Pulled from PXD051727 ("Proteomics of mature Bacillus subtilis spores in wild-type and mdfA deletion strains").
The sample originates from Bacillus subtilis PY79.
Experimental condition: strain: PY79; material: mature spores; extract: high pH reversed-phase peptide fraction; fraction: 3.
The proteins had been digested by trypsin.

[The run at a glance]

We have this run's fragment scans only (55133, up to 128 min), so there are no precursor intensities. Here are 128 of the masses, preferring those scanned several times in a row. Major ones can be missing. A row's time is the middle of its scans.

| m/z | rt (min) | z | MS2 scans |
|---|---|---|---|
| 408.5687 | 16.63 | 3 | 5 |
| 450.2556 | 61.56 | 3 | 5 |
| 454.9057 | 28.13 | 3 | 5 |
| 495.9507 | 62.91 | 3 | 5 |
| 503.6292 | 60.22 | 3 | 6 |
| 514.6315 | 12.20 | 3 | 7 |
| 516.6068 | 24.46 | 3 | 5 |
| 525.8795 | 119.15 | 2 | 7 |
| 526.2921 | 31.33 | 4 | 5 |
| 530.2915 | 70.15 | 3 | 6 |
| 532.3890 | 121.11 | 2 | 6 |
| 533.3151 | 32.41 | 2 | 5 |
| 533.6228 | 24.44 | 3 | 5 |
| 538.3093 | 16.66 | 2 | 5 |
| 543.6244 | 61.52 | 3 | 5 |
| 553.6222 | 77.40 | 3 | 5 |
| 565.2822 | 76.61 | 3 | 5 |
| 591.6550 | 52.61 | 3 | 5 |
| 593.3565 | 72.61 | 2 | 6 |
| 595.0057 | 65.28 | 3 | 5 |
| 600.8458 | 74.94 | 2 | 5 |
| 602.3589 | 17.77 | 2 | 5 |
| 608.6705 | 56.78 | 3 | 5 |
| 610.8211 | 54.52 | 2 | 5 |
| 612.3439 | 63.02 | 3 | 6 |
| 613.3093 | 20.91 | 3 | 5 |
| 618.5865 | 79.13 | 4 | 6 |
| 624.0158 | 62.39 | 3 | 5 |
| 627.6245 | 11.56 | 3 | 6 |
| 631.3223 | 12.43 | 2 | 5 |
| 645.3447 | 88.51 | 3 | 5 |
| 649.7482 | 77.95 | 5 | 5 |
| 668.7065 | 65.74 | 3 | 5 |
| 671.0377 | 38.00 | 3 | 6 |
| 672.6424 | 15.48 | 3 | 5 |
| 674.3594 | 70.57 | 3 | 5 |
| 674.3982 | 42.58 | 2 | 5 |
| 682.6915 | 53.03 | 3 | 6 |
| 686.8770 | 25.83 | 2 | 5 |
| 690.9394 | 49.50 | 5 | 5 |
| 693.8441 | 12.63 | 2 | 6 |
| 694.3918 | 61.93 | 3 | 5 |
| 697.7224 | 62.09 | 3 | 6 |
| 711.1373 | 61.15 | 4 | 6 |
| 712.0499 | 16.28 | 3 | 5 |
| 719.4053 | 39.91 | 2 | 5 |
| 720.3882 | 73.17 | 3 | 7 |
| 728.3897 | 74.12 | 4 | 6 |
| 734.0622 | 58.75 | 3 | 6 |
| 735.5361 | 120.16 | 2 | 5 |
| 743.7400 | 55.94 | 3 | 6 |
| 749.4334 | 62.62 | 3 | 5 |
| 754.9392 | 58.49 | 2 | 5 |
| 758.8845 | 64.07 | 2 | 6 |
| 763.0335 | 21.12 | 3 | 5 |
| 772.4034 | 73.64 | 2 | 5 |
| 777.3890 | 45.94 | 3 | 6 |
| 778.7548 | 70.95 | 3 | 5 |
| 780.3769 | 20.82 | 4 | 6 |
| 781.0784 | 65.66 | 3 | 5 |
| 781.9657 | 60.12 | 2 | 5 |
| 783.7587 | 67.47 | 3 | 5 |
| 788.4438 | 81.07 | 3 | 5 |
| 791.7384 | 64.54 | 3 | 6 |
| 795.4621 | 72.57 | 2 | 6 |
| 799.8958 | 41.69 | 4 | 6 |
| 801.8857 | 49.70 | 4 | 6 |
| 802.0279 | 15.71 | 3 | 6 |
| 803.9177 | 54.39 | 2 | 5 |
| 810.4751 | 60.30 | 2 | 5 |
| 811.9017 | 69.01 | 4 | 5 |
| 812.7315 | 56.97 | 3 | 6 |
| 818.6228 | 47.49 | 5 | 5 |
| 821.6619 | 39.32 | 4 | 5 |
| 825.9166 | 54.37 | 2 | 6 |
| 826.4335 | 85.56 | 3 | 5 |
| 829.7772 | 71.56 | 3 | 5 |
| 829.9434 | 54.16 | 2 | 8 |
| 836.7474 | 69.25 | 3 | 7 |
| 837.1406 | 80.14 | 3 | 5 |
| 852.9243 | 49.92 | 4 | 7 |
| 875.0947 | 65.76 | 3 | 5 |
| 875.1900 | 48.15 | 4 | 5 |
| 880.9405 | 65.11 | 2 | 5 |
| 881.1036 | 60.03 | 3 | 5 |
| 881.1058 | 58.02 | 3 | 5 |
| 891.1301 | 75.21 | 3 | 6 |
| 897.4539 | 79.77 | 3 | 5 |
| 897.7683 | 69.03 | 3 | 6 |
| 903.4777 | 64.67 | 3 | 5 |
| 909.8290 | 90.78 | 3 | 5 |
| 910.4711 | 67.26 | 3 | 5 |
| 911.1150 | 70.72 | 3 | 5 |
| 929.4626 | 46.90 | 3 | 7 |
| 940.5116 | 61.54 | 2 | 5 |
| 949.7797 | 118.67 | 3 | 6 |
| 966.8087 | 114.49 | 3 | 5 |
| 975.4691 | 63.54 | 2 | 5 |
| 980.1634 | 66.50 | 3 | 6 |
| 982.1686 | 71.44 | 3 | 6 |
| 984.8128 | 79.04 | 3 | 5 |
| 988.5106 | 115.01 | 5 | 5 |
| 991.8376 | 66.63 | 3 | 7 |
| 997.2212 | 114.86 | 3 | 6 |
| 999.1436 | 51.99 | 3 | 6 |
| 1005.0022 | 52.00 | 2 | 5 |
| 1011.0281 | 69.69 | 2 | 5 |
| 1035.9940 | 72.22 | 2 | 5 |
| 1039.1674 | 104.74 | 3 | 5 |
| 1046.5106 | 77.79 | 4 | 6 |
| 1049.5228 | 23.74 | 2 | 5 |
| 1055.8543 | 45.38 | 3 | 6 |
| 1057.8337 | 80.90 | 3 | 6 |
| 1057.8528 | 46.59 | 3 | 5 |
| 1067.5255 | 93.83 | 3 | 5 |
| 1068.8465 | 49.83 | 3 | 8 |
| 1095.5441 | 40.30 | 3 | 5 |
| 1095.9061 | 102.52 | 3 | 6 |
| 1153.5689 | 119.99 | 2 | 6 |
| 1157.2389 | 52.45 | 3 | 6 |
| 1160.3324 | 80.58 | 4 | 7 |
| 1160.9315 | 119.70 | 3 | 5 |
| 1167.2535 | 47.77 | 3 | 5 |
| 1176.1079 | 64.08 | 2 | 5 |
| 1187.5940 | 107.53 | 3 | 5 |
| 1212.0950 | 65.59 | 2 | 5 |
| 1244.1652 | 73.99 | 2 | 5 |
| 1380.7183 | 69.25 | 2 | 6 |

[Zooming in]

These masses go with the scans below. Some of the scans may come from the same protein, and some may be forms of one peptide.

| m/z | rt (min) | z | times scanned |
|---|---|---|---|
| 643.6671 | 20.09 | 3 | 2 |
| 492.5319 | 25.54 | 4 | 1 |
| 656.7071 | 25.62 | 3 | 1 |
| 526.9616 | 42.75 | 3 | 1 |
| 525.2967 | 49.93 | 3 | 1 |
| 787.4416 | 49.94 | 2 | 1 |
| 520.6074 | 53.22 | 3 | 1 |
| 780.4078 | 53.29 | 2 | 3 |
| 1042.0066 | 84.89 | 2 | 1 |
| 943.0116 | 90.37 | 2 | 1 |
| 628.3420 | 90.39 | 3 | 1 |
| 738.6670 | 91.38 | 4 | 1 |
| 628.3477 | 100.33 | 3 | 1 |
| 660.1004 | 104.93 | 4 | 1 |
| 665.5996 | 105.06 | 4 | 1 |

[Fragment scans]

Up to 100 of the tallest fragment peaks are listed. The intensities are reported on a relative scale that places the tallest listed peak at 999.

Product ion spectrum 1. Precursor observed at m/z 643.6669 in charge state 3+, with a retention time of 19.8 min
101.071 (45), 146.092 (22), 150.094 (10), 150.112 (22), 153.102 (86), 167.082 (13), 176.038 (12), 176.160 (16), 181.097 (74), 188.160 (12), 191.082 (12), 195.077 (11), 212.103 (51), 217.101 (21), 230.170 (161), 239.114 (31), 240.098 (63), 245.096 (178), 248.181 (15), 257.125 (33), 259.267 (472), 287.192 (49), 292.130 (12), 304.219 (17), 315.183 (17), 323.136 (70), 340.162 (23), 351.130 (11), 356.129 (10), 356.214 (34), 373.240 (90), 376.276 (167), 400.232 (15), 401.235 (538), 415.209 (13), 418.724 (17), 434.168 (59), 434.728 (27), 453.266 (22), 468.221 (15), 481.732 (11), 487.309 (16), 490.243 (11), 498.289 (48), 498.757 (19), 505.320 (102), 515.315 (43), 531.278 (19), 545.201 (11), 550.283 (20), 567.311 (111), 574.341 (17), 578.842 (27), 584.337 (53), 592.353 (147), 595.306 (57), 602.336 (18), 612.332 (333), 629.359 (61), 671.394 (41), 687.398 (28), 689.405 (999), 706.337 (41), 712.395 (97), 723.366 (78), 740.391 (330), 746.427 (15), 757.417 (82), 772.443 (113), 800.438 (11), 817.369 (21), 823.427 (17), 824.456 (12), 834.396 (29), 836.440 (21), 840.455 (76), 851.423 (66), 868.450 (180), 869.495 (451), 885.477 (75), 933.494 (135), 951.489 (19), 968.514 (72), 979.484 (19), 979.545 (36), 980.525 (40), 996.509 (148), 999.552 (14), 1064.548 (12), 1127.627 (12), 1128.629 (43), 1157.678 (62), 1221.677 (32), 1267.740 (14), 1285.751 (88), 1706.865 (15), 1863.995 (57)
Peak labels:
* 376.276 = y1 +K(tmt)
* 505.320 = y2 +E
* 592.353 = y3 +S
* 689.405 = y4 +P
* 836.440 = y5 +M(ox)
* 418.724 = y5++
* 933.494 = y6 +P
* 531.278 = y7++ +Q
* 595.306 = y8++ +Q
* 287.192 = b1 +(tmt)-G
* 401.235 = b2 +N
* 498.289 = b3 +P
* 612.332 = b4 +N
* 740.391 = b5 +Q
* 868.450 = b6 +Q
* 996.509 = b7 +Q
* 487.309 = y2-H2O
* 574.341 = y3-H2O
* 671.394 = y4-H2O
* 772.443 = y5-CH4SO
* 869.495 = y6-CH4SO
* 723.366 = b5-NH3
* 851.423 = b6-NH3
* 979.484 = b7-NH3
* 373.240 = a2
* 584.337 = a4
* 712.395 = a5
* 840.455 = a6
* 968.514 = a7
* 212.103 = int NP
* 217.101 = int PM(ox)-CO
* 245.096 = int PM(ox)
* 257.125 = int QQ
* 340.162 = int PNQ
* 468.221 = int PNQQ
* 101.071 = Q immonium
* 230.170 = whole tag
Call: (tmt)-GNPNQQQPM(ox)PSEK(tmt)
Match confidence: secure
Also possible: none in contention
From: Spore germination protein B3 (gerBC, P39571)

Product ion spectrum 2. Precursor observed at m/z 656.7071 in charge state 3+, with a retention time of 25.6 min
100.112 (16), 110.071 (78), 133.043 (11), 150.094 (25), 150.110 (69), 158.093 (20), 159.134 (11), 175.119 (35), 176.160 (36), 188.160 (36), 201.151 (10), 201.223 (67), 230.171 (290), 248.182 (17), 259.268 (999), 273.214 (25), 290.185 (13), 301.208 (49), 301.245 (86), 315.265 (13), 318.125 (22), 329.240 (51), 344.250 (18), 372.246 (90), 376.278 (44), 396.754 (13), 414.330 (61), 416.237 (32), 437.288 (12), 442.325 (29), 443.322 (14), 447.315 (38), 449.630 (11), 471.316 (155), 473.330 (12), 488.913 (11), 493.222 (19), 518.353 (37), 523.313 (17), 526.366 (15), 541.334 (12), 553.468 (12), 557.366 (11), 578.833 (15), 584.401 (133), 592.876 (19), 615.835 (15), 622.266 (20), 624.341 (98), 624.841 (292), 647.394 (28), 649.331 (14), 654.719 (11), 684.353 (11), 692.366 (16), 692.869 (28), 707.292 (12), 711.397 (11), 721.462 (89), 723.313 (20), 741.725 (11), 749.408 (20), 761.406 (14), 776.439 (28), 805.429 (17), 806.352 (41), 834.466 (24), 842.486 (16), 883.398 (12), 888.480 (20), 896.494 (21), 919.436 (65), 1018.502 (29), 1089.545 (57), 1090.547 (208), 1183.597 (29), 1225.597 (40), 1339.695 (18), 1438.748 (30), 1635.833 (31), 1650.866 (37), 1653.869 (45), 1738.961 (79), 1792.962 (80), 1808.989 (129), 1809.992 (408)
Peak labels:
* 376.278 = y1 +K(tmt)
* 447.315 = y2 +A
* 518.353 = y3 +A
* 647.394 = y4 +E
* 776.439 = y5 +E
* 692.366 = y10++
* 301.208 = b1 +(tmt)-A
* 372.246 = b2 +A
* 471.316 = b3 +V
* 584.401 = b4 +I
* 721.462 = b5 +H
* 396.754 = b6++ +A
* 523.313 = b8-NH3++
* 273.214 = a1
* 344.250 = a2
* 443.322 = a3
* 110.071 = H immonium
* 230.171 = whole tag
* 692.869 = y10++ isotope
Call: (tmt)-AAVIHANREEEAAK(tmt) picked at isotope +1
Match confidence: probable
Also possible: (tmt)-AAVIHAN(deam)REEEAAK(tmt), outside chance
From: Protein DegV (degV, P32436)

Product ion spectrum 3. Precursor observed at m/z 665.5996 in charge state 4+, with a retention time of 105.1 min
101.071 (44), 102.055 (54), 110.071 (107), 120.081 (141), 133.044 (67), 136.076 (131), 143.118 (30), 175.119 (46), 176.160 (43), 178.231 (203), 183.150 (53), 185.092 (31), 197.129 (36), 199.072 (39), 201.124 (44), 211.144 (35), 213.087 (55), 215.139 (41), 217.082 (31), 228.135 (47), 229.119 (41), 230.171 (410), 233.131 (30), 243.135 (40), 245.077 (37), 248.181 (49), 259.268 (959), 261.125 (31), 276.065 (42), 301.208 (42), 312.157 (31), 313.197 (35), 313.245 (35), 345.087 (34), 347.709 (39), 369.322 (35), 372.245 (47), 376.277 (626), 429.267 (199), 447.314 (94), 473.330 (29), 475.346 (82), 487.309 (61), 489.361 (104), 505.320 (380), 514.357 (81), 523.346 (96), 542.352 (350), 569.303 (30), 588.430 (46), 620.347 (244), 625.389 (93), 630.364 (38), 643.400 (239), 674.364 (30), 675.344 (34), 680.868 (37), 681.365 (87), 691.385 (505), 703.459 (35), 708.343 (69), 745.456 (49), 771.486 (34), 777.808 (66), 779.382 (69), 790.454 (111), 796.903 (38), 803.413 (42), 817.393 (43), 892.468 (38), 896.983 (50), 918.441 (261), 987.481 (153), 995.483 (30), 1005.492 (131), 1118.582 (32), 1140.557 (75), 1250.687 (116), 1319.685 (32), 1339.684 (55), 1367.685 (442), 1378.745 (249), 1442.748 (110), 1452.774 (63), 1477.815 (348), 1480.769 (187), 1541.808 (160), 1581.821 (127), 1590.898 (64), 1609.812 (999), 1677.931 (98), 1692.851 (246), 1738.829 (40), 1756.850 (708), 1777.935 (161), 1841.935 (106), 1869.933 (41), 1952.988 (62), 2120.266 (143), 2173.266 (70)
Peak labels: nothing assigned
Call: no peptide assigned

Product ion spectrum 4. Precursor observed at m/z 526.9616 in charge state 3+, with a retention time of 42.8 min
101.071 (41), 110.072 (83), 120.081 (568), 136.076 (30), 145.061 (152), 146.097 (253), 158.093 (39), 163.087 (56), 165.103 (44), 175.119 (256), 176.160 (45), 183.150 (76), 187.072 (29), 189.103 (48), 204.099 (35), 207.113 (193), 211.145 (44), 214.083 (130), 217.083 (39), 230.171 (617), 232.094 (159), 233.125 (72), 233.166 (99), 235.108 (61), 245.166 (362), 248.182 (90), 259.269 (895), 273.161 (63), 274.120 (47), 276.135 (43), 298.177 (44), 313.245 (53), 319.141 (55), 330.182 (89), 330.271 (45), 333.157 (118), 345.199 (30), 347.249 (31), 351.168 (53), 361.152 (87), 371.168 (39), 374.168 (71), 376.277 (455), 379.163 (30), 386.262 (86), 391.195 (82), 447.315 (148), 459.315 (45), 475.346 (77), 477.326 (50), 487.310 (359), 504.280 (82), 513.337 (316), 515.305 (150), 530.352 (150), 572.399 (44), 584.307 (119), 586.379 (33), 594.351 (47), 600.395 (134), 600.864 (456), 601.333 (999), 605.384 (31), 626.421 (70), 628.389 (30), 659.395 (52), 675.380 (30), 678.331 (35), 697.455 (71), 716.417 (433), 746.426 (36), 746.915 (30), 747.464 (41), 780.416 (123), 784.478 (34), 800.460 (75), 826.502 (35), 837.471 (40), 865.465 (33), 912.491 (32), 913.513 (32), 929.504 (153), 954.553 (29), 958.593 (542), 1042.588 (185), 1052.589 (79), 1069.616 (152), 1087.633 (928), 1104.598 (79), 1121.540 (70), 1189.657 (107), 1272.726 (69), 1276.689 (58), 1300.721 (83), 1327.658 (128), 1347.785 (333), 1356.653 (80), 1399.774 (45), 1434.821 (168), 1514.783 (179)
Peak labels:
* 175.119 = y1 +R
* 391.195 = y3 +SE
* 504.280 = y4 +L
* 601.333 = y5 +P
* 958.593 = y6 +K(tmt)
* 1087.633 = y7 +E
* 600.864 = y8++ +I
* 1347.785 = y9 +F
* 1434.821 = y10 +S
* 746.426 = y11++ +G
* 145.061 = b2 +SG
* 232.094 = b3 +S
* 379.163 = b4 +F
* 158.093 = y1-NH3
* 374.168 = y3-NH3
* 584.307 = y5-NH3
* 1069.616 = y7-H2O
* 214.083 = b3-H2O
* 361.152 = b4-H2O
* 204.099 = a3
* 351.168 = a4
* 298.177 = int PLS
* 600.395 = int IEK(tmt)
* 747.464 = int FIEK(tmt)
* 120.081 = F immonium
* 230.171 = whole tag
Call: SGSFIEK(tmt)PLSER
Match confidence: secure
Also possible: none in contention
From: Uncharacterized FAD-linked oxidoreductase YgaK (ygaK, Q796Y5)

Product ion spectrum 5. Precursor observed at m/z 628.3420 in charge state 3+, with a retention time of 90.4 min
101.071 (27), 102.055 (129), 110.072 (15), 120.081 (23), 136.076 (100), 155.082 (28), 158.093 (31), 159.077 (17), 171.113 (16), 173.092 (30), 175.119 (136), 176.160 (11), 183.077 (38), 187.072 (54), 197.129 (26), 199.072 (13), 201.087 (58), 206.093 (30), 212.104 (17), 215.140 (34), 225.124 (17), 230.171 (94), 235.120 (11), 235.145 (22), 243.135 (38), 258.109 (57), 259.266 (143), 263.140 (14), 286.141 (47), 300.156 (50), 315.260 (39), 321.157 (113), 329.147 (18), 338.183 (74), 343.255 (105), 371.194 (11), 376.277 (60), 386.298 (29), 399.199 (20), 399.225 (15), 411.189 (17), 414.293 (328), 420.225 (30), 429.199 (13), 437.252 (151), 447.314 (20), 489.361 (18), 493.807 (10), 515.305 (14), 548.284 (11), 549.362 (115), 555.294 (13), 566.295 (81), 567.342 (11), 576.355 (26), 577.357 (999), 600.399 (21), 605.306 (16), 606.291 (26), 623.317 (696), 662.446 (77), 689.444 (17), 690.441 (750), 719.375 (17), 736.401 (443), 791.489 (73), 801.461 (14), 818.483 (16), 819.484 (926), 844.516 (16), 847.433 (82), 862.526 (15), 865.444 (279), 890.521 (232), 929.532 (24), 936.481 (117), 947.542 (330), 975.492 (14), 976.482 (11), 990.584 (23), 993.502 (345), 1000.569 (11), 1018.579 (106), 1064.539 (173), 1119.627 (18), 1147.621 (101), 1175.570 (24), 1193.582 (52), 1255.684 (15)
Peak labels:
* 175.119 = y1 +R
* 338.183 = y2 +Y
* 437.252 = y3 +V
* 566.295 = y4 +E
* 623.317 = y5 +G
* 736.401 = y6 +L
* 865.444 = y7 +E
* 936.481 = y8 +A
* 993.502 = y9 +G
* 1064.539 = y10 +A
* 1193.582 = y11 +E
* 343.255 = b1 +(tmt)-L
* 414.293 = b2 +A
* 577.357 = b3 +Y
* 690.441 = b4 +I
* 819.484 = b5 +E
* 890.521 = b6 +A
* 947.542 = b7 +G
* 1018.579 = b8 +A
* 1147.621 = b9 +E
* 158.093 = y1-NH3
* 321.157 = y2-NH3
* 420.225 = y3-NH3
* 548.284 = y4-H2O
* 605.306 = y5-H2O
* 606.291 = y5-NH3
* 719.375 = y6-NH3
* 847.433 = y7-H2O
* 975.492 = y9-H2O
* 976.482 = y9-NH3
* 1175.570 = y11-H2O
* 929.532 = b7-H2O
* 1000.569 = b8-H2O
* 315.260 = a1
* 386.298 = a2
* 549.362 = a3
* 662.446 = a4
* 791.489 = a5
* 862.526 = a6
* 990.584 = a8
* 1119.627 = a9
* 159.077 = int GE-CO
* 171.113 = int LG
* 173.092 = int EA-CO
* 183.077 = int EA-H2O
* 187.072 = int GE
* 201.087 = int EA
* 215.140 = int IE-CO
* 225.124 = int IE-H2O
* 235.145 = int VY-CO
* 243.135 = int IE
* 258.109 = int EAG
* 263.140 = int VY
* 286.141 = int GEV
* 300.156 = int ELG
* 329.147 = int EAGA
* 371.194 = int IEAG
* 399.225 = int LGEV
* 429.199 = int ELGE
* 102.055 = E immonium
* 136.076 = Y immonium
* 230.171 = whole tag
Call: (tmt)-LAYIEAGAELGEVYR
Match confidence: secure
Also possible: none in contention
From: Uncharacterized FAD-linked oxidoreductase YgaK (ygaK, Q796Y5)

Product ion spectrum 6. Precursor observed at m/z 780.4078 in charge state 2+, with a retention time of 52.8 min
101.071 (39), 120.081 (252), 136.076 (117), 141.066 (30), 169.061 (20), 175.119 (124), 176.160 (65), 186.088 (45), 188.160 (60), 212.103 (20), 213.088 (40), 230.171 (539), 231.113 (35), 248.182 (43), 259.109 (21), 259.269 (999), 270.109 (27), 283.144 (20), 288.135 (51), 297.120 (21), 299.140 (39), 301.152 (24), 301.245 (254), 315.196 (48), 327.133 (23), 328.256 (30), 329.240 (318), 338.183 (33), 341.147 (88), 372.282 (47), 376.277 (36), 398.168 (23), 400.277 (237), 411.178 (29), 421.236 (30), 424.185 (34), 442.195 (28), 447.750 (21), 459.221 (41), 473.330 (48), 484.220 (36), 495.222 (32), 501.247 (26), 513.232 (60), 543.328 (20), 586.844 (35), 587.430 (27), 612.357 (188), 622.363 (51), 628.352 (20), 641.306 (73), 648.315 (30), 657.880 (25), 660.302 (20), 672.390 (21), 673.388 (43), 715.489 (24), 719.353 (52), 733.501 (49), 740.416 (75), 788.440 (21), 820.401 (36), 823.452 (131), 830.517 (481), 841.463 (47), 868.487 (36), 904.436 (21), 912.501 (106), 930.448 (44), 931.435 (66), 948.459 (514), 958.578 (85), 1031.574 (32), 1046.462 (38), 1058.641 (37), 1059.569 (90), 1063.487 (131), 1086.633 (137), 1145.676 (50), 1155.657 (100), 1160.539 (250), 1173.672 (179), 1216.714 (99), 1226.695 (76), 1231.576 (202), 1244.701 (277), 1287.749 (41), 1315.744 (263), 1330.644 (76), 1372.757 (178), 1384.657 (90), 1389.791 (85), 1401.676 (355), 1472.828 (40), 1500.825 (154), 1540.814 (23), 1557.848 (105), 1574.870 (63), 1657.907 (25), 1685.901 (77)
Peak labels:
* 175.119 = y1 +R
* 338.183 = y2 +Y
* 501.247 = y3 +Y
* 648.315 = y4 +F
* 719.353 = y5 +A
* 820.401 = y6 +T
* 948.459 = y7 +Q
* 1063.487 = y8 +D
* 1160.539 = y9 +P
* 1231.576 = y10 +A
* 329.240 = b1 +(tmt)-V
* 400.277 = b2 +A
* 612.357 = b4 +PD
* 740.416 = b5 +Q
* 841.463 = b6 +T
* 912.501 = b7 +A
* 1059.569 = b8 +F
* 484.220 = y3-NH3
* 930.448 = y7-H2O
* 931.435 = y7-NH3
* 1046.462 = y8-NH3
* 823.452 = b6-H2O
* 301.245 = a1
* 372.282 = a2
* 1031.574 = a8
* 301.152 = int QTA
* 341.147 = int PDQ
* 442.195 = int PDQT
* 513.232 = int PDQTA
* 660.302 = int PDQTAF
* 101.071 = Q immonium
* 120.081 = F immonium
* 136.076 = Y immonium
* 230.171 = whole tag
Call: (tmt)-VAPDQTAFYYR
Match confidence: secure
Also possible: none in contention
From: Uncharacterized FAD-linked oxidoreductase YgaK (ygaK, Q796Y5)

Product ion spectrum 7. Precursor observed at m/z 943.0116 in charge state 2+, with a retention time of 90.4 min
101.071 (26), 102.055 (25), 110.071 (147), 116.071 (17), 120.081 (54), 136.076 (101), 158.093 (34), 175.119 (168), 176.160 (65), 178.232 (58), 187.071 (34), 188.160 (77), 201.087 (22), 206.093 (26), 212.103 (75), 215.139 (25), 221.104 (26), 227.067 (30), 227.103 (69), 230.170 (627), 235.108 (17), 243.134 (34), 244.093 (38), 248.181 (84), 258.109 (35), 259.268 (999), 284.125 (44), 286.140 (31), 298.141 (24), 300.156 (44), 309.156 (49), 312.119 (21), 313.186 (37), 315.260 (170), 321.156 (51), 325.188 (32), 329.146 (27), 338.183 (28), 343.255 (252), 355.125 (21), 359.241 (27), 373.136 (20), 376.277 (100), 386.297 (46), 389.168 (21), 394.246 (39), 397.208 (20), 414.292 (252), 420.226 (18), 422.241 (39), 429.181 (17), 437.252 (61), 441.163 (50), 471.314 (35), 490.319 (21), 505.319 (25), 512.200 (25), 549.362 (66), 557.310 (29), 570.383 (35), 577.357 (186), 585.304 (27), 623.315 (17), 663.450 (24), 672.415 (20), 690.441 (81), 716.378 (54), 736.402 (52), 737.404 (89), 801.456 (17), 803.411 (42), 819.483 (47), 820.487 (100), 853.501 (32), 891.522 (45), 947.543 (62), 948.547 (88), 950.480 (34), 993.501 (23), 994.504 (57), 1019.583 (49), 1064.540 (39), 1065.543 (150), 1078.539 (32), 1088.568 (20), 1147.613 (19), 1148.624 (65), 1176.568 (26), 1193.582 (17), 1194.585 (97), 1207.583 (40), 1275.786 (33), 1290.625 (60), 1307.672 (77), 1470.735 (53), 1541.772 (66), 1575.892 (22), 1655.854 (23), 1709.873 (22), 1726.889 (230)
Peak labels:
* 175.119 = y1 +R
* 338.183 = y2 +Y
* 437.252 = y3 +V
* 623.315 = y5 +GE
* 736.402 = y6 +L
* 993.501 = y9 +GAE
* 1064.540 = y10 +A
* 1193.582 = y11 +E
* 343.255 = b1 +(tmt)-L
* 414.292 = b2 +A
* 577.357 = b3 +Y
* 690.441 = b4 +I
* 819.483 = b5 +E
* 947.543 = b7 +AG
* 1147.613 = b9 +AE
* 158.093 = y1-NH3
* 321.156 = y2-NH3
* 420.226 = y3-NH3
* 315.260 = a1
* 386.297 = a2
* 549.362 = a3
* 258.109 = int EAG
* 286.140 = int GEV
* 300.156 = int ELG
* 329.146 = int EAGA
* 102.055 = E immonium
* 136.076 = Y immonium
* 230.170 = whole tag
* 737.404 = y6 isotope
* 820.487 = b5 isotope
* 948.547 = b7 isotope
* 994.504 = y9 isotope
* 1065.543 = y10 isotope
* 1148.624 = b9 isotope
* 1194.585 = y11 isotope
Call: (tmt)-LAYIEAGAELGEVYR picked at isotope +2
Match confidence: secure
Also possible: none in contention
From: Uncharacterized FAD-linked oxidoreductase YgaK (ygaK, Q796Y5)

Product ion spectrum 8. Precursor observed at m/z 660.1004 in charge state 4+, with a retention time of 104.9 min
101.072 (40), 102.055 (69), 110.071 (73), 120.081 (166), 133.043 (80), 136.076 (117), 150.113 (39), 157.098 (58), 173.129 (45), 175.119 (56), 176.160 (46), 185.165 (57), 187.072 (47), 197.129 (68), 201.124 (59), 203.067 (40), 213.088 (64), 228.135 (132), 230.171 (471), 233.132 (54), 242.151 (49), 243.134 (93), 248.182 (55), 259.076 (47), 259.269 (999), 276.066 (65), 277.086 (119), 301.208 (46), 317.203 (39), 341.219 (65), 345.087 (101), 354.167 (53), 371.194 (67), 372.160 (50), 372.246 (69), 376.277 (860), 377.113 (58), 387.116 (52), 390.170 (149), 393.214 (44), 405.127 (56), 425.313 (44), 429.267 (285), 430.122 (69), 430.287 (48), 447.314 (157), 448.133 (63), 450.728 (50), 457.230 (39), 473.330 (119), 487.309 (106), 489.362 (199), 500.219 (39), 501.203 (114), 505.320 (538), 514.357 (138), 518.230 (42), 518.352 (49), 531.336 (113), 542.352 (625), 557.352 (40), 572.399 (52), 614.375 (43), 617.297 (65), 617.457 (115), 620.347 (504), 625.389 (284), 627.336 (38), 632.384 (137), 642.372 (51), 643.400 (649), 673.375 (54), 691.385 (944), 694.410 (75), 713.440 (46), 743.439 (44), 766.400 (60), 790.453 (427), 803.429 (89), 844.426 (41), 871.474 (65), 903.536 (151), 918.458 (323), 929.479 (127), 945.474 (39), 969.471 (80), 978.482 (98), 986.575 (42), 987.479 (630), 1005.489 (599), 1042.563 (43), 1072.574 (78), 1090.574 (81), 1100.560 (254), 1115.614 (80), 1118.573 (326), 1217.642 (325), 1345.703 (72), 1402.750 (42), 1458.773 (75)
Peak labels:
* 376.277 = y1 +K(tmt)
* 505.320 = y2 +E
* 620.347 = y3 +D
* 691.385 = y4 +A
* 790.453 = y5 +V
* 903.536 = y6 +I
* 301.208 = b1 +(tmt)-A
* 372.246 = b2 +A
* 429.267 = b3 +G
* 542.352 = b4 +L
* 643.400 = b5 +T
* 803.429 = b6 +C(cam)
* 918.458 = b7 +D
* 1005.489 = b8 +S
* 1118.573 = b9 +L
* 1217.642 = b10 +V
* 1345.703 = b11 +Q
* 487.309 = y2-H2O
* 673.375 = y4-H2O
* 986.575 = y7-CH4SO
* 1115.614 = y8-CH4SO
* 1402.750 = y10-H2O
* 625.389 = b5-H2O
* 987.479 = b8-H2O
* 1100.560 = b9-H2O
* 514.357 = a4
* 1090.574 = a9
* 173.129 = int SL-CO
* 187.072 = int AD
* 201.124 = int SL
* 203.067 = int DS
* 228.135 = int VQ
* 242.151 = int QL
* 243.134 = int LE
* 259.076 = int EM(ox)-H2O
* 276.066 = int C(cam)D
* 277.086 = int EM(ox)
* 341.219 = int LVQ
* 371.194 = int QLE
* 372.160 = int LEM(ox)-H2O
* 377.113 = int TC(cam)D
* 390.170 = int LEM(ox)
* 518.230 = int QLEM(ox)
* 101.072 = Q immonium
* 102.055 = E immonium
* 133.043 = C(cam) immonium
* 230.171 = whole tag
Call: (tmt)-AAGLTC(cam)DSLVQLEM(ox)IVADEK(tmt)
Match confidence: secure
Also possible: none in contention
From: Uncharacterized FAD-linked oxidoreductase YgaK (ygaK, Q796Y5)

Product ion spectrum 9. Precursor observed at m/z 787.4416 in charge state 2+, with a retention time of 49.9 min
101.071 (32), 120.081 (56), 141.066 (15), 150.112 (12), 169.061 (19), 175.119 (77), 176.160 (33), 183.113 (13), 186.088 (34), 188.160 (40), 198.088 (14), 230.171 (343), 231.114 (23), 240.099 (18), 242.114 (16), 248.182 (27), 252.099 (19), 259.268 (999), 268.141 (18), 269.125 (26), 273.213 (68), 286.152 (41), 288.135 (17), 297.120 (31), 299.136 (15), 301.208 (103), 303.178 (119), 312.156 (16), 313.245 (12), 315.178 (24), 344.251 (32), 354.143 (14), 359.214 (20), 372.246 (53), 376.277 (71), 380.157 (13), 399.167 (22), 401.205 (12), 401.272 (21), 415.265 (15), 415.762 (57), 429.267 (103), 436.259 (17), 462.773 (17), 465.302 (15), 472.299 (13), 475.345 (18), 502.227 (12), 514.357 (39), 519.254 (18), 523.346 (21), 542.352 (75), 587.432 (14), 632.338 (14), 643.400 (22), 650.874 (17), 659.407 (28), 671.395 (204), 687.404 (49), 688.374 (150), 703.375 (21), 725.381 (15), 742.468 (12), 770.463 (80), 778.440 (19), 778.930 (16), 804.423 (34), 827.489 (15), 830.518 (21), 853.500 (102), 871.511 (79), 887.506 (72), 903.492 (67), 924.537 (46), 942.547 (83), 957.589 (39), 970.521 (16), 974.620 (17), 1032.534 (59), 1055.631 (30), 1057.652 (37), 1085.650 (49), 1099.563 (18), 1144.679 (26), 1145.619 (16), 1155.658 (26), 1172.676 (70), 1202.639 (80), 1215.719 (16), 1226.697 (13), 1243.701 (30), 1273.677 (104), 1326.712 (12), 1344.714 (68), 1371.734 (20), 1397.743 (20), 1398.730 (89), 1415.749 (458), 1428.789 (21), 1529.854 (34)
Peak labels:
* 175.119 = y1 +R
* 303.178 = y2 +Q
* 519.254 = y4 +SE
* 632.338 = y5 +I
* 703.375 = y6 +A
* 804.423 = y7 +T
* 903.492 = y8 +V
* 1032.534 = y9 +E
* 1145.619 = y10 +I
* 1202.639 = y11 +G
* 1273.677 = y12 +A
* 301.208 = b1 +(tmt)-A
* 372.246 = b2 +A
* 429.267 = b3 +G
* 542.352 = b4 +I
* 671.395 = b5 +E
* 770.463 = b6 +V
* 871.511 = b7 +T
* 942.547 = b8 +A
* 1055.631 = b9 +I
* 286.152 = y2-NH3
* 502.227 = y4-NH3
* 853.500 = b7-H2O
* 924.537 = b8-H2O
* 273.213 = a1
* 344.251 = a2
* 401.272 = a3
* 514.357 = a4
* 643.400 = a5
* 742.468 = a6
* 778.440 = p-H2O++
* 778.930 = p-NH3++
* 401.205 = int EVTA
* 101.071 = Q immonium
* 230.171 = whole tag
Call: (tmt)-AAGIEVTAISEQR
Match confidence: secure
Also possible: none in contention
From: 5-oxoprolinase subunit A (pxpA, P42963)

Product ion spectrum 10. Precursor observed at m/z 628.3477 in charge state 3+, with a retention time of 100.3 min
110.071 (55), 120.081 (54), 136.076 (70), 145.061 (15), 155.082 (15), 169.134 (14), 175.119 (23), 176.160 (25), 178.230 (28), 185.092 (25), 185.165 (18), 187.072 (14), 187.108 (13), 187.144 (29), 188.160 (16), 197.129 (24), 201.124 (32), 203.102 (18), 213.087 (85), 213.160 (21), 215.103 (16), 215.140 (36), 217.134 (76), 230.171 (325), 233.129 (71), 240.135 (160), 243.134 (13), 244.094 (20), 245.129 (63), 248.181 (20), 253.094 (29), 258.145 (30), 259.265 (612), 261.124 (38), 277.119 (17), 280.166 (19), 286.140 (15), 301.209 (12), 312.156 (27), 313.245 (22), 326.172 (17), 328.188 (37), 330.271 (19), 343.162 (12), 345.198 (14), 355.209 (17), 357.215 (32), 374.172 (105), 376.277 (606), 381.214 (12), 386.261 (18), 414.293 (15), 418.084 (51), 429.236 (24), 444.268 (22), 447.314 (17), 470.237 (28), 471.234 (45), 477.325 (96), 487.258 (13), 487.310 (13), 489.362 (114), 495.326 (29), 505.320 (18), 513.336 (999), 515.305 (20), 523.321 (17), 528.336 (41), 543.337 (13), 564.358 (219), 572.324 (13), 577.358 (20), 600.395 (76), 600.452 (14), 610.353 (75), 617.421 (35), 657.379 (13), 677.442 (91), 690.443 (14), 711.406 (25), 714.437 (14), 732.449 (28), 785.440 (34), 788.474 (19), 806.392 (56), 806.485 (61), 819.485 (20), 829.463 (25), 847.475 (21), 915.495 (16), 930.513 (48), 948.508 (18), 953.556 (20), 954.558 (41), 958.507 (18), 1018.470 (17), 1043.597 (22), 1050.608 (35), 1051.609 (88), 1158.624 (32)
Peak labels:
* 175.119 = y1 +R
* 414.293 = b2 +(tmt)-LA
* 577.358 = b3 +Y
* 690.443 = b4 +I
* 819.485 = b5 +E
* 136.076 = Y immonium
* 230.171 = whole tag
Call: (tmt)-LAYIEAGAELGEVYR
Match confidence: uncertain
Also possible: none in contention
From: Uncharacterized FAD-linked oxidoreductase YgaK (ygaK, Q796Y5), if the peptide is right

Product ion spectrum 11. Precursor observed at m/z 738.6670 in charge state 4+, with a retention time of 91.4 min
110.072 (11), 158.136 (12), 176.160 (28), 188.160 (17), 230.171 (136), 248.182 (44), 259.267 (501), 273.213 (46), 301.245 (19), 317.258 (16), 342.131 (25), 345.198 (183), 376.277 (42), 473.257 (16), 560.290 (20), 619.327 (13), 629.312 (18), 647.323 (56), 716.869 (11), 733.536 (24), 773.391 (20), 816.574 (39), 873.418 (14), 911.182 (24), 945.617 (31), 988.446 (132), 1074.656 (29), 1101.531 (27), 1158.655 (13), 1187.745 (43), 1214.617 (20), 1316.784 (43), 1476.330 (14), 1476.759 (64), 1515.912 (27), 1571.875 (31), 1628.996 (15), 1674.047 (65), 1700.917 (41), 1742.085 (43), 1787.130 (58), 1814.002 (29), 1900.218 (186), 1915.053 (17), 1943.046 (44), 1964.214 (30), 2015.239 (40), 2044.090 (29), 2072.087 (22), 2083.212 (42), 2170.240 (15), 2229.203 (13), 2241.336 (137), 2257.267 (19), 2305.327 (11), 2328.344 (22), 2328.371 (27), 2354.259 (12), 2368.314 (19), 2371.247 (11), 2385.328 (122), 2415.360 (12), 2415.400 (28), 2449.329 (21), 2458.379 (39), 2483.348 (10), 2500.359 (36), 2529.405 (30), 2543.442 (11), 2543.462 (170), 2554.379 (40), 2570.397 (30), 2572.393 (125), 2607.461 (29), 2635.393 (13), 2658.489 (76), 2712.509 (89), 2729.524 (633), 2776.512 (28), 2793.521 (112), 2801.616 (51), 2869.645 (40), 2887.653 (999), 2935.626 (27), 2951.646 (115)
Peak labels:
* 376.277 = y1 +K(tmt)
* 733.536 = y2 +K(tmt)
* 1964.214 = y10
* 2305.327 = y13 +PED
* 2607.461 = y17
* 345.198 = b1 +(tmt)-N(deam)
* 473.257 = b3 +GA
* 560.290 = b4 +S
* 647.323 = b5 +S
* 873.418 = b7 +PE
* 988.446 = b8 +D
* 1101.531 = b9 +I
* 1214.617 = b10 +I
* 1571.875 = b11 +K(tmt)
* 1700.917 = b12 +E
* 1814.002 = b13 +L
* 1943.046 = b14 +E
* 2072.087 = b15 +E
* 816.574 = y3-CH4SO
* 945.617 = y4-CH4SO
* 1074.656 = y5-CH4SO
* 1187.745 = y6-CH4SO
* 1316.784 = y7-CH4SO
* 1674.047 = y8-CH4SO
* 1787.130 = y9-CH4SO
* 1900.218 = y10-CH4SO
* 2015.239 = y11-CH4SO
* 2241.336 = y13-CH4SO
* 2328.371 = y14-CH4SO
* 2415.400 = y15-CH4SO
* 2543.462 = y17-CH4SO
* 629.312 = b5-H2O
* 619.327 = a5
* 1915.053 = a14
* 2044.090 = a15
* 1476.330 = p++
* 2951.646 = p
* 230.171 = whole tag
Call: (tmt)-N(deam)GASSPEDIIK(tmt)ELEEM(ox)K(tmt)K(tmt)
Match confidence: probable
Also possible: none in contention
From: Protein DegV (degV, P32436)

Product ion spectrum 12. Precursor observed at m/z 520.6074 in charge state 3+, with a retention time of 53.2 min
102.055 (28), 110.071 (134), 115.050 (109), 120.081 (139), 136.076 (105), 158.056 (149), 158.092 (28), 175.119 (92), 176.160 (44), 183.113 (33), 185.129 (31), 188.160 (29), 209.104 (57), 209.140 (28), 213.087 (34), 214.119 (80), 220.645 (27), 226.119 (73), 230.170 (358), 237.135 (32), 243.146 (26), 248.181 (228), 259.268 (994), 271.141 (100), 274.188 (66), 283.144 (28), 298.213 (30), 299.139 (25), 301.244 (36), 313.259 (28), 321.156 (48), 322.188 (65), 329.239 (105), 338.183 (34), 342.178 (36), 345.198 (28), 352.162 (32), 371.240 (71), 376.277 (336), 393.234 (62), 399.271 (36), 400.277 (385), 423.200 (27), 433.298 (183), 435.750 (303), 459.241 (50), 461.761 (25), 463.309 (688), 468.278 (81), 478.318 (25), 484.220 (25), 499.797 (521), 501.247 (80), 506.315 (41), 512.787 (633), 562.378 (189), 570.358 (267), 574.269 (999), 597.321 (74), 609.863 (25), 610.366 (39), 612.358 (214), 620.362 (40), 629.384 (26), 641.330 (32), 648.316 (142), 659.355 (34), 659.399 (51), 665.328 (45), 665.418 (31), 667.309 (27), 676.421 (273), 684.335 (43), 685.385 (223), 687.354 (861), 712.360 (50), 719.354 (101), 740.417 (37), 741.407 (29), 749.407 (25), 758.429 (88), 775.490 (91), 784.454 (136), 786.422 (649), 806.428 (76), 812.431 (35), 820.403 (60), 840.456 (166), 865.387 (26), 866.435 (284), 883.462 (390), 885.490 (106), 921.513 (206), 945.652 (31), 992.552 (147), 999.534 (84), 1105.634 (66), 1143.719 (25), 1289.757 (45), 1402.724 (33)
Same neutral mass as scan 6, in a different charge state and at about the same time. Recurring here: scan 6's b4, b5, y1, y2, y3, y4, y5 and y6.
Peak labels:
* 175.119 = y1 +R
* 338.183 = y2 +Y
* 501.247 = y3 +Y
* 648.316 = y4 +F
* 719.354 = y5 +A
* 820.403 = y6 +T
* 329.239 = b1 +(tmt)-V
* 400.277 = b2 +A
* 612.358 = b4 +PD
* 740.417 = b5 +Q
* 158.092 = y1-NH3
* 321.156 = y2-NH3
* 484.220 = y3-NH3
* 301.244 = a1
* 120.081 = F immonium
* 136.076 = Y immonium
* 230.170 = whole tag
Call: (tmt)-VAPDQTAFYYR
Match confidence: probable
Also possible: none in contention
From: Uncharacterized FAD-linked oxidoreductase YgaK (ygaK, Q796Y5)

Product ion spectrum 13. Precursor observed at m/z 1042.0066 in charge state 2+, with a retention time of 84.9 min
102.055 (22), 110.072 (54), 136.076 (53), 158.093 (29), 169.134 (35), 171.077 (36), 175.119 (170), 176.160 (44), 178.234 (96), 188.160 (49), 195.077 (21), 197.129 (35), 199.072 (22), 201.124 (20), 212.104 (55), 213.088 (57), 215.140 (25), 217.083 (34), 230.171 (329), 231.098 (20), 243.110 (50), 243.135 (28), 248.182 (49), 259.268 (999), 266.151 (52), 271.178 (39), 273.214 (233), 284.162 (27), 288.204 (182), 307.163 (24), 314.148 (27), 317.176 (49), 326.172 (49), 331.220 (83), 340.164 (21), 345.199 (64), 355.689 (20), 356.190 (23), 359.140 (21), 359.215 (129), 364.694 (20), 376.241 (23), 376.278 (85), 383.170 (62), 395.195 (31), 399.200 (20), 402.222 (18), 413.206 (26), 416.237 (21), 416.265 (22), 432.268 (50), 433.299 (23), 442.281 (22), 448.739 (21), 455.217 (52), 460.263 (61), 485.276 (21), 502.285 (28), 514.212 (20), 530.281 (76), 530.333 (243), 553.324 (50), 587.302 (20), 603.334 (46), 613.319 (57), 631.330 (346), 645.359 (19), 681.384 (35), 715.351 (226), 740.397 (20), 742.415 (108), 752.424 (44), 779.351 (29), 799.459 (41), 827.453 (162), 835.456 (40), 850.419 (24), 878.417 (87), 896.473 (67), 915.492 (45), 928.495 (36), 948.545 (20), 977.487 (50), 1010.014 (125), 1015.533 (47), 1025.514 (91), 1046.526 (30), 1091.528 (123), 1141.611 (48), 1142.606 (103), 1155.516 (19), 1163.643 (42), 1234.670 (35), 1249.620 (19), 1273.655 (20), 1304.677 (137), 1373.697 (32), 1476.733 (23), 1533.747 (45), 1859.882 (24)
Peak labels:
* 175.119 = y1 +R
* 288.204 = y2 +I
* 530.333 = y4 +IE
* 645.359 = y5 +D
* 742.415 = y6 +P
* 928.495 = y7 +W
* 1141.611 = y9 +VN
* 1304.677 = y10 +Y
* 1476.733 = y12 +GD
* 359.215 = b1 +(tmt)-E
* 460.263 = b2 +T
* 779.351 = b5 +M(ox)GD
* 1155.516 = b8 +YVN
* 158.093 = y1-NH3
* 271.178 = y2-NH3
* 1025.514 = y8-NH3
* 715.351 = b5-CH4SO
* 878.417 = b6-CH4SO
* 977.487 = b7-CH4SO
* 1091.528 = b8-CH4SO
* 331.220 = a1
* 432.268 = a2
* 1010.014 = p-CH4SO++
* 326.172 = int PDI
* 455.217 = int PDIE
* 102.055 = E immonium
* 136.076 = Y immonium
* 230.171 = whole tag
Call: (tmt)-ETM(ox)GDYVNWPDIEIR
Match confidence: secure
Also possible: none in contention
From: Uncharacterized FAD-linked oxidoreductase YgaK (ygaK, Q796Y5)

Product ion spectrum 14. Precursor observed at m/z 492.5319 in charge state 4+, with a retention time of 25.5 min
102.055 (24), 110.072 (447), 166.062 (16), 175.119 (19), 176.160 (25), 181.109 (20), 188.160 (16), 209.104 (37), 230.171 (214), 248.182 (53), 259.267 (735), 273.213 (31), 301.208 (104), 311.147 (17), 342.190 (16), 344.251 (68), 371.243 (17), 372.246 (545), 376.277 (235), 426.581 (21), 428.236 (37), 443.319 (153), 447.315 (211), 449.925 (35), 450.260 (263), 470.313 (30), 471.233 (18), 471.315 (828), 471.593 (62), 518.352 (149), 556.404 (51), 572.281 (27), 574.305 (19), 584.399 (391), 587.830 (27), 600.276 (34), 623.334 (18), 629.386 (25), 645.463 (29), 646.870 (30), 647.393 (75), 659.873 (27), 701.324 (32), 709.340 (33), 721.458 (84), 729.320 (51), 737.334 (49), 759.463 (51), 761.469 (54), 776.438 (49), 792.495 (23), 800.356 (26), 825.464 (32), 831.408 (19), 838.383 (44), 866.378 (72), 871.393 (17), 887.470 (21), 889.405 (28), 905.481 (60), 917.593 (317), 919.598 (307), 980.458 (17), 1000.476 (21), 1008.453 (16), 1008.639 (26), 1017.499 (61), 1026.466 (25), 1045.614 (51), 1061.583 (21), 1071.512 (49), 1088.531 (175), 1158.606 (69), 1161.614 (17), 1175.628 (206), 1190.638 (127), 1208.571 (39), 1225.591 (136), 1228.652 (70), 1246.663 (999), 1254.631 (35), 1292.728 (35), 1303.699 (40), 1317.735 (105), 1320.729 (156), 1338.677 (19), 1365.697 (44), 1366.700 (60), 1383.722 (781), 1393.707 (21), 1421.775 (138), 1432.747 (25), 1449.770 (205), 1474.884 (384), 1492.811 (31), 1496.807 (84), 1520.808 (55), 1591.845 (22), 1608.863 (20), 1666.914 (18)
Peak labels:
* 376.277 = y1 +K(tmt)
* 447.315 = y2 +A
* 518.352 = y3 +A
* 647.393 = y4 +E
* 776.438 = y5 +E
* 905.481 = y6 +E
* 1061.583 = y7 +R
* 1175.628 = y8 +N
* 1246.663 = y9 +A
* 1383.722 = y10 +H
* 1496.807 = y11 +I
* 1666.914 = y13 +AV
* 301.208 = b1 +(tmt)-A
* 372.246 = b2 +A
* 471.315 = b3 +V
* 584.399 = b4 +I
* 721.458 = b5 +H
* 792.495 = b6 +A
* 1320.729 = b10
* 1449.770 = b11 +E
* 1520.808 = b12 +A
* 1591.845 = b13 +A
* 629.386 = y4-H2O
* 887.470 = y6-H2O
* 1158.606 = y8-NH3
* 1228.652 = y9-H2O
* 1366.700 = y10-NH3
* 1045.614 = b8-NH3
* 587.830 = b9-NH3++
* 1303.699 = b10-NH3
* 1432.747 = b11-NH3
* 273.213 = a1
* 344.251 = a2
* 443.319 = a3
* 556.404 = a4
* 1292.728 = a10
* 1421.775 = a11
* 1492.811 = a12
* 181.109 = int HA-CO
* 209.104 = int HA
* 342.190 = int ANR
* 471.233 = int ANRE
* 102.055 = E immonium
* 110.072 = H immonium
* 230.171 = whole tag
Call: (tmt)-AAVIHANREEEAAK(tmt)
Match confidence: secure
Also possible: none in contention
From: Protein DegV (degV, P32436)

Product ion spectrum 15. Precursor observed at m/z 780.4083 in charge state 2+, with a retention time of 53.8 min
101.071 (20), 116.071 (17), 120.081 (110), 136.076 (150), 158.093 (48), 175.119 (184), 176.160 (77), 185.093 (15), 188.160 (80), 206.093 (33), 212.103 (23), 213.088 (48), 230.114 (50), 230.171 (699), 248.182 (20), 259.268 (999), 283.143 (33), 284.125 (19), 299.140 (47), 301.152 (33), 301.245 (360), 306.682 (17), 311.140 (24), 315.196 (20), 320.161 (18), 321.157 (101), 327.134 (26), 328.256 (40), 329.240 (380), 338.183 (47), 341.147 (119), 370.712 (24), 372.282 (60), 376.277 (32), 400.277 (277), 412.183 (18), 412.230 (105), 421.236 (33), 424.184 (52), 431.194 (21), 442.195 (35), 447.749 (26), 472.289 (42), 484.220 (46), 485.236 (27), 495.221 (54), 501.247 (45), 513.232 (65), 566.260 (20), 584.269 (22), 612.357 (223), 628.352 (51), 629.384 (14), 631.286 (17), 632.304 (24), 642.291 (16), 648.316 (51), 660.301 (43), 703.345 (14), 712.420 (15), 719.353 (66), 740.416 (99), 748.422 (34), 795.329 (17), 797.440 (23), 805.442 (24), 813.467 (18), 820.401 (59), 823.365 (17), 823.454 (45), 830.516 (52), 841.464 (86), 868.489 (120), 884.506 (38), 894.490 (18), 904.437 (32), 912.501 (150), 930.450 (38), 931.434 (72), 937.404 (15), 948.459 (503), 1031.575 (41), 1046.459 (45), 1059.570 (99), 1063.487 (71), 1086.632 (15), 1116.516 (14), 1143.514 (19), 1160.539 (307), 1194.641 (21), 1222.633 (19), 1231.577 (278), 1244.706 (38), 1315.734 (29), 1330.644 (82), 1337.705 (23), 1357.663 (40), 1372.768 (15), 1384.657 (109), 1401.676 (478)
The same precursor as scan 6. Shared peaks include scan 6's y3, y4, y5, y6, y7, y8, y9 and y10.
Peak labels:
* 175.119 = y1 +R
* 338.183 = y2 +Y
* 501.247 = y3 +Y
* 648.316 = y4 +F
* 719.353 = y5 +A
* 820.401 = y6 +T
* 948.459 = y7 +Q
* 1063.487 = y8 +D
* 1160.539 = y9 +P
* 1231.577 = y10 +A
* 329.240 = b1 +(tmt)-V
* 400.277 = b2 +A
* 612.357 = b4 +PD
* 740.416 = b5 +Q
* 841.464 = b6 +T
* 912.501 = b7 +A
* 1059.570 = b8 +F
* 1222.633 = b9 +Y
* 158.093 = y1-NH3
* 321.157 = y2-NH3
* 484.220 = y3-NH3
* 631.286 = y4-NH3
* 930.450 = y7-H2O
* 931.434 = y7-NH3
* 1046.459 = y8-NH3
* 1143.514 = y9-NH3
* 823.454 = b6-H2O
* 894.490 = b7-H2O
* 301.245 = a1
* 372.282 = a2
* 712.420 = a5
* 813.467 = a6
* 884.506 = a7
* 1031.575 = a8
* 1194.641 = a9
* 185.093 = int PD-CO
* 212.103 = int QT-H2O
* 213.088 = int PD
* 230.114 = int QT
* 283.143 = int FY-CO
* 284.125 = int APD
* 299.140 = int YY-CO
* 301.152 = int QTA
* 311.140 = int FY
* 320.161 = int TAF
* 327.134 = int YY
* 341.147 = int PDQ
* 412.183 = int APDQ
* 442.195 = int PDQT
* 513.232 = int PDQTA
* 660.301 = int PDQTAF
* 101.071 = Q immonium
* 120.081 = F immonium
* 136.076 = Y immonium
* 230.171 = whole tag
Call: (tmt)-VAPDQTAFYYR
Match confidence: secure
Also possible: none in contention
From: Uncharacterized FAD-linked oxidoreductase YgaK (ygaK, Q796Y5)

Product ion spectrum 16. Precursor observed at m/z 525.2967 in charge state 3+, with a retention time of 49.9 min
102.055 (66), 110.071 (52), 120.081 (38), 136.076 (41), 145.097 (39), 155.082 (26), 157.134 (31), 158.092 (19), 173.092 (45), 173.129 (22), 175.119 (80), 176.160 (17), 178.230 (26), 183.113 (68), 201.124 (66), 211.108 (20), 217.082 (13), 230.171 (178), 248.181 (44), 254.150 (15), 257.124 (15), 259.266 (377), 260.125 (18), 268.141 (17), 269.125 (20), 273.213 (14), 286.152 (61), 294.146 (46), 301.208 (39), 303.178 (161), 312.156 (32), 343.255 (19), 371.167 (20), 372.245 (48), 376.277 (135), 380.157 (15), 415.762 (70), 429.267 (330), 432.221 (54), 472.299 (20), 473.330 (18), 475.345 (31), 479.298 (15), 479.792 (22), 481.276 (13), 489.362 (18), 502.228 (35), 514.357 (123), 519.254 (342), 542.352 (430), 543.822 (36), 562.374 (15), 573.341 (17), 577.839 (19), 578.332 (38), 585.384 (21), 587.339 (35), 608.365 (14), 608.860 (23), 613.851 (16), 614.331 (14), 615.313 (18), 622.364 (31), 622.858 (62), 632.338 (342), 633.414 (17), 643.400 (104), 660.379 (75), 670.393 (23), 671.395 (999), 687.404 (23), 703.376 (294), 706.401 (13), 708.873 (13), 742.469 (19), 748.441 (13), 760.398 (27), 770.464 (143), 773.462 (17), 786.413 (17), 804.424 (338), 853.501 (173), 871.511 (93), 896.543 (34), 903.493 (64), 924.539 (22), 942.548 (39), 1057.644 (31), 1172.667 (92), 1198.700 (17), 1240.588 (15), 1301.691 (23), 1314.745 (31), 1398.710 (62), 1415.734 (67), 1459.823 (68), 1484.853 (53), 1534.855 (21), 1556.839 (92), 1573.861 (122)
The same neutral mass as scan 9, in a different charge state and at about the same time. Shared peaks include scan 9's b8, y1, y2, y4, y5, y6, y7 and y8.
Peak labels:
* 175.119 = y1 +R
* 303.178 = y2 +Q
* 432.221 = y3 +E
* 519.254 = y4 +S
* 632.338 = y5 +I
* 703.376 = y6 +A
* 804.424 = y7 +T
* 903.493 = y8 +V
* 301.208 = b1 +(tmt)-A
* 372.245 = b2 +A
* 429.267 = b3 +G
* 542.352 = b4 +I
* 671.395 = b5 +E
* 770.464 = b6 +V
* 871.511 = b7 +T
* 942.548 = b8 +A
* 158.092 = y1-NH3
* 286.152 = y2-NH3
* 502.228 = y4-NH3
* 614.331 = y5-H2O
* 615.313 = y5-NH3
* 786.413 = y7-H2O
* 853.501 = b7-H2O
* 924.539 = b8-H2O
* 273.213 = a1
* 514.357 = a4
* 643.400 = a5
* 742.469 = a6
* 145.097 = int TA-CO
* 155.082 = int TA-H2O
* 173.092 = int TA
* 173.129 = int VT-CO
* 183.113 = int VT-H2O
* 201.124 = int VT
* 217.082 = int SE
* 102.055 = E immonium
* 230.171 = whole tag
Call: (tmt)-AAGIEVTAISEQR
Match confidence: secure
Also possible: none in contention
From: 5-oxoprolinase subunit A (pxpA, P42963)

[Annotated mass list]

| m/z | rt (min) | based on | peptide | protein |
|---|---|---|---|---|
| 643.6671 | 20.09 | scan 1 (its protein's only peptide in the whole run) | (tmt)-GNPNQQQPM(ox)PSEK(tmt) | gerBC (rests on one peptide) |
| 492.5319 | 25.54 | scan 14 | (tmt)-AAVIHANREEEAAK(tmt) | degV |
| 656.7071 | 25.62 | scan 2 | (tmt)-AAVIHANREEEAAK(tmt) picked at isotope +1 | degV |
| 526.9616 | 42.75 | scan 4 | SGSFIEK(tmt)PLSER | ygaK |
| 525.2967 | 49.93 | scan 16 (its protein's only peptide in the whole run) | (tmt)-AAGIEVTAISEQR | pxpA (rests on one peptide) |
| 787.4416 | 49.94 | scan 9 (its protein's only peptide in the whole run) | (tmt)-AAGIEVTAISEQR | pxpA (rests on one peptide) |
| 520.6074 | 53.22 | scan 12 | (tmt)-VAPDQTAFYYR | ygaK |
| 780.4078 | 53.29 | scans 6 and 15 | (tmt)-VAPDQTAFYYR | ygaK |
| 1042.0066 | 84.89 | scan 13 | (tmt)-ETM(ox)GDYVNWPDIEIR | ygaK |
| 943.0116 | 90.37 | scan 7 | (tmt)-LAYIEAGAELGEVYR picked at isotope +2 | ygaK |
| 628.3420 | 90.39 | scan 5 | (tmt)-LAYIEAGAELGEVYR | ygaK |
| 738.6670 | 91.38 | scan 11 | (tmt)-N(deam)GASSPEDIIK(tmt)ELEEM(ox)K(tmt)K(tmt) | degV |
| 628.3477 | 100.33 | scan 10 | (tmt)-LAYIEAGAELGEVYR (only a guess) | ygaK, if the peptide is right |
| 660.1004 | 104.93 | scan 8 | (tmt)-AAGLTC(cam)DSLVQLEM(ox)IVADEK(tmt) | ygaK |
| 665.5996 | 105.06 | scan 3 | no label | - |

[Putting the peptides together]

- Scans 2, 11 and 14: 2 peptides of Protein DegV (degV, P32436). These scans cover residues 136-153 and 229-242 of its 281 residues.
- Scans 4, 5, 6, 7, 8, 12, 13 and 15: 5 peptides of Uncharacterized FAD-linked oxidoreductase YgaK (ygaK, Q796Y5). These scans cover residues 96-110, 144-163, 308-319, 350-360 and 395-409 of its 451 residues. Scan 10 may belong here too.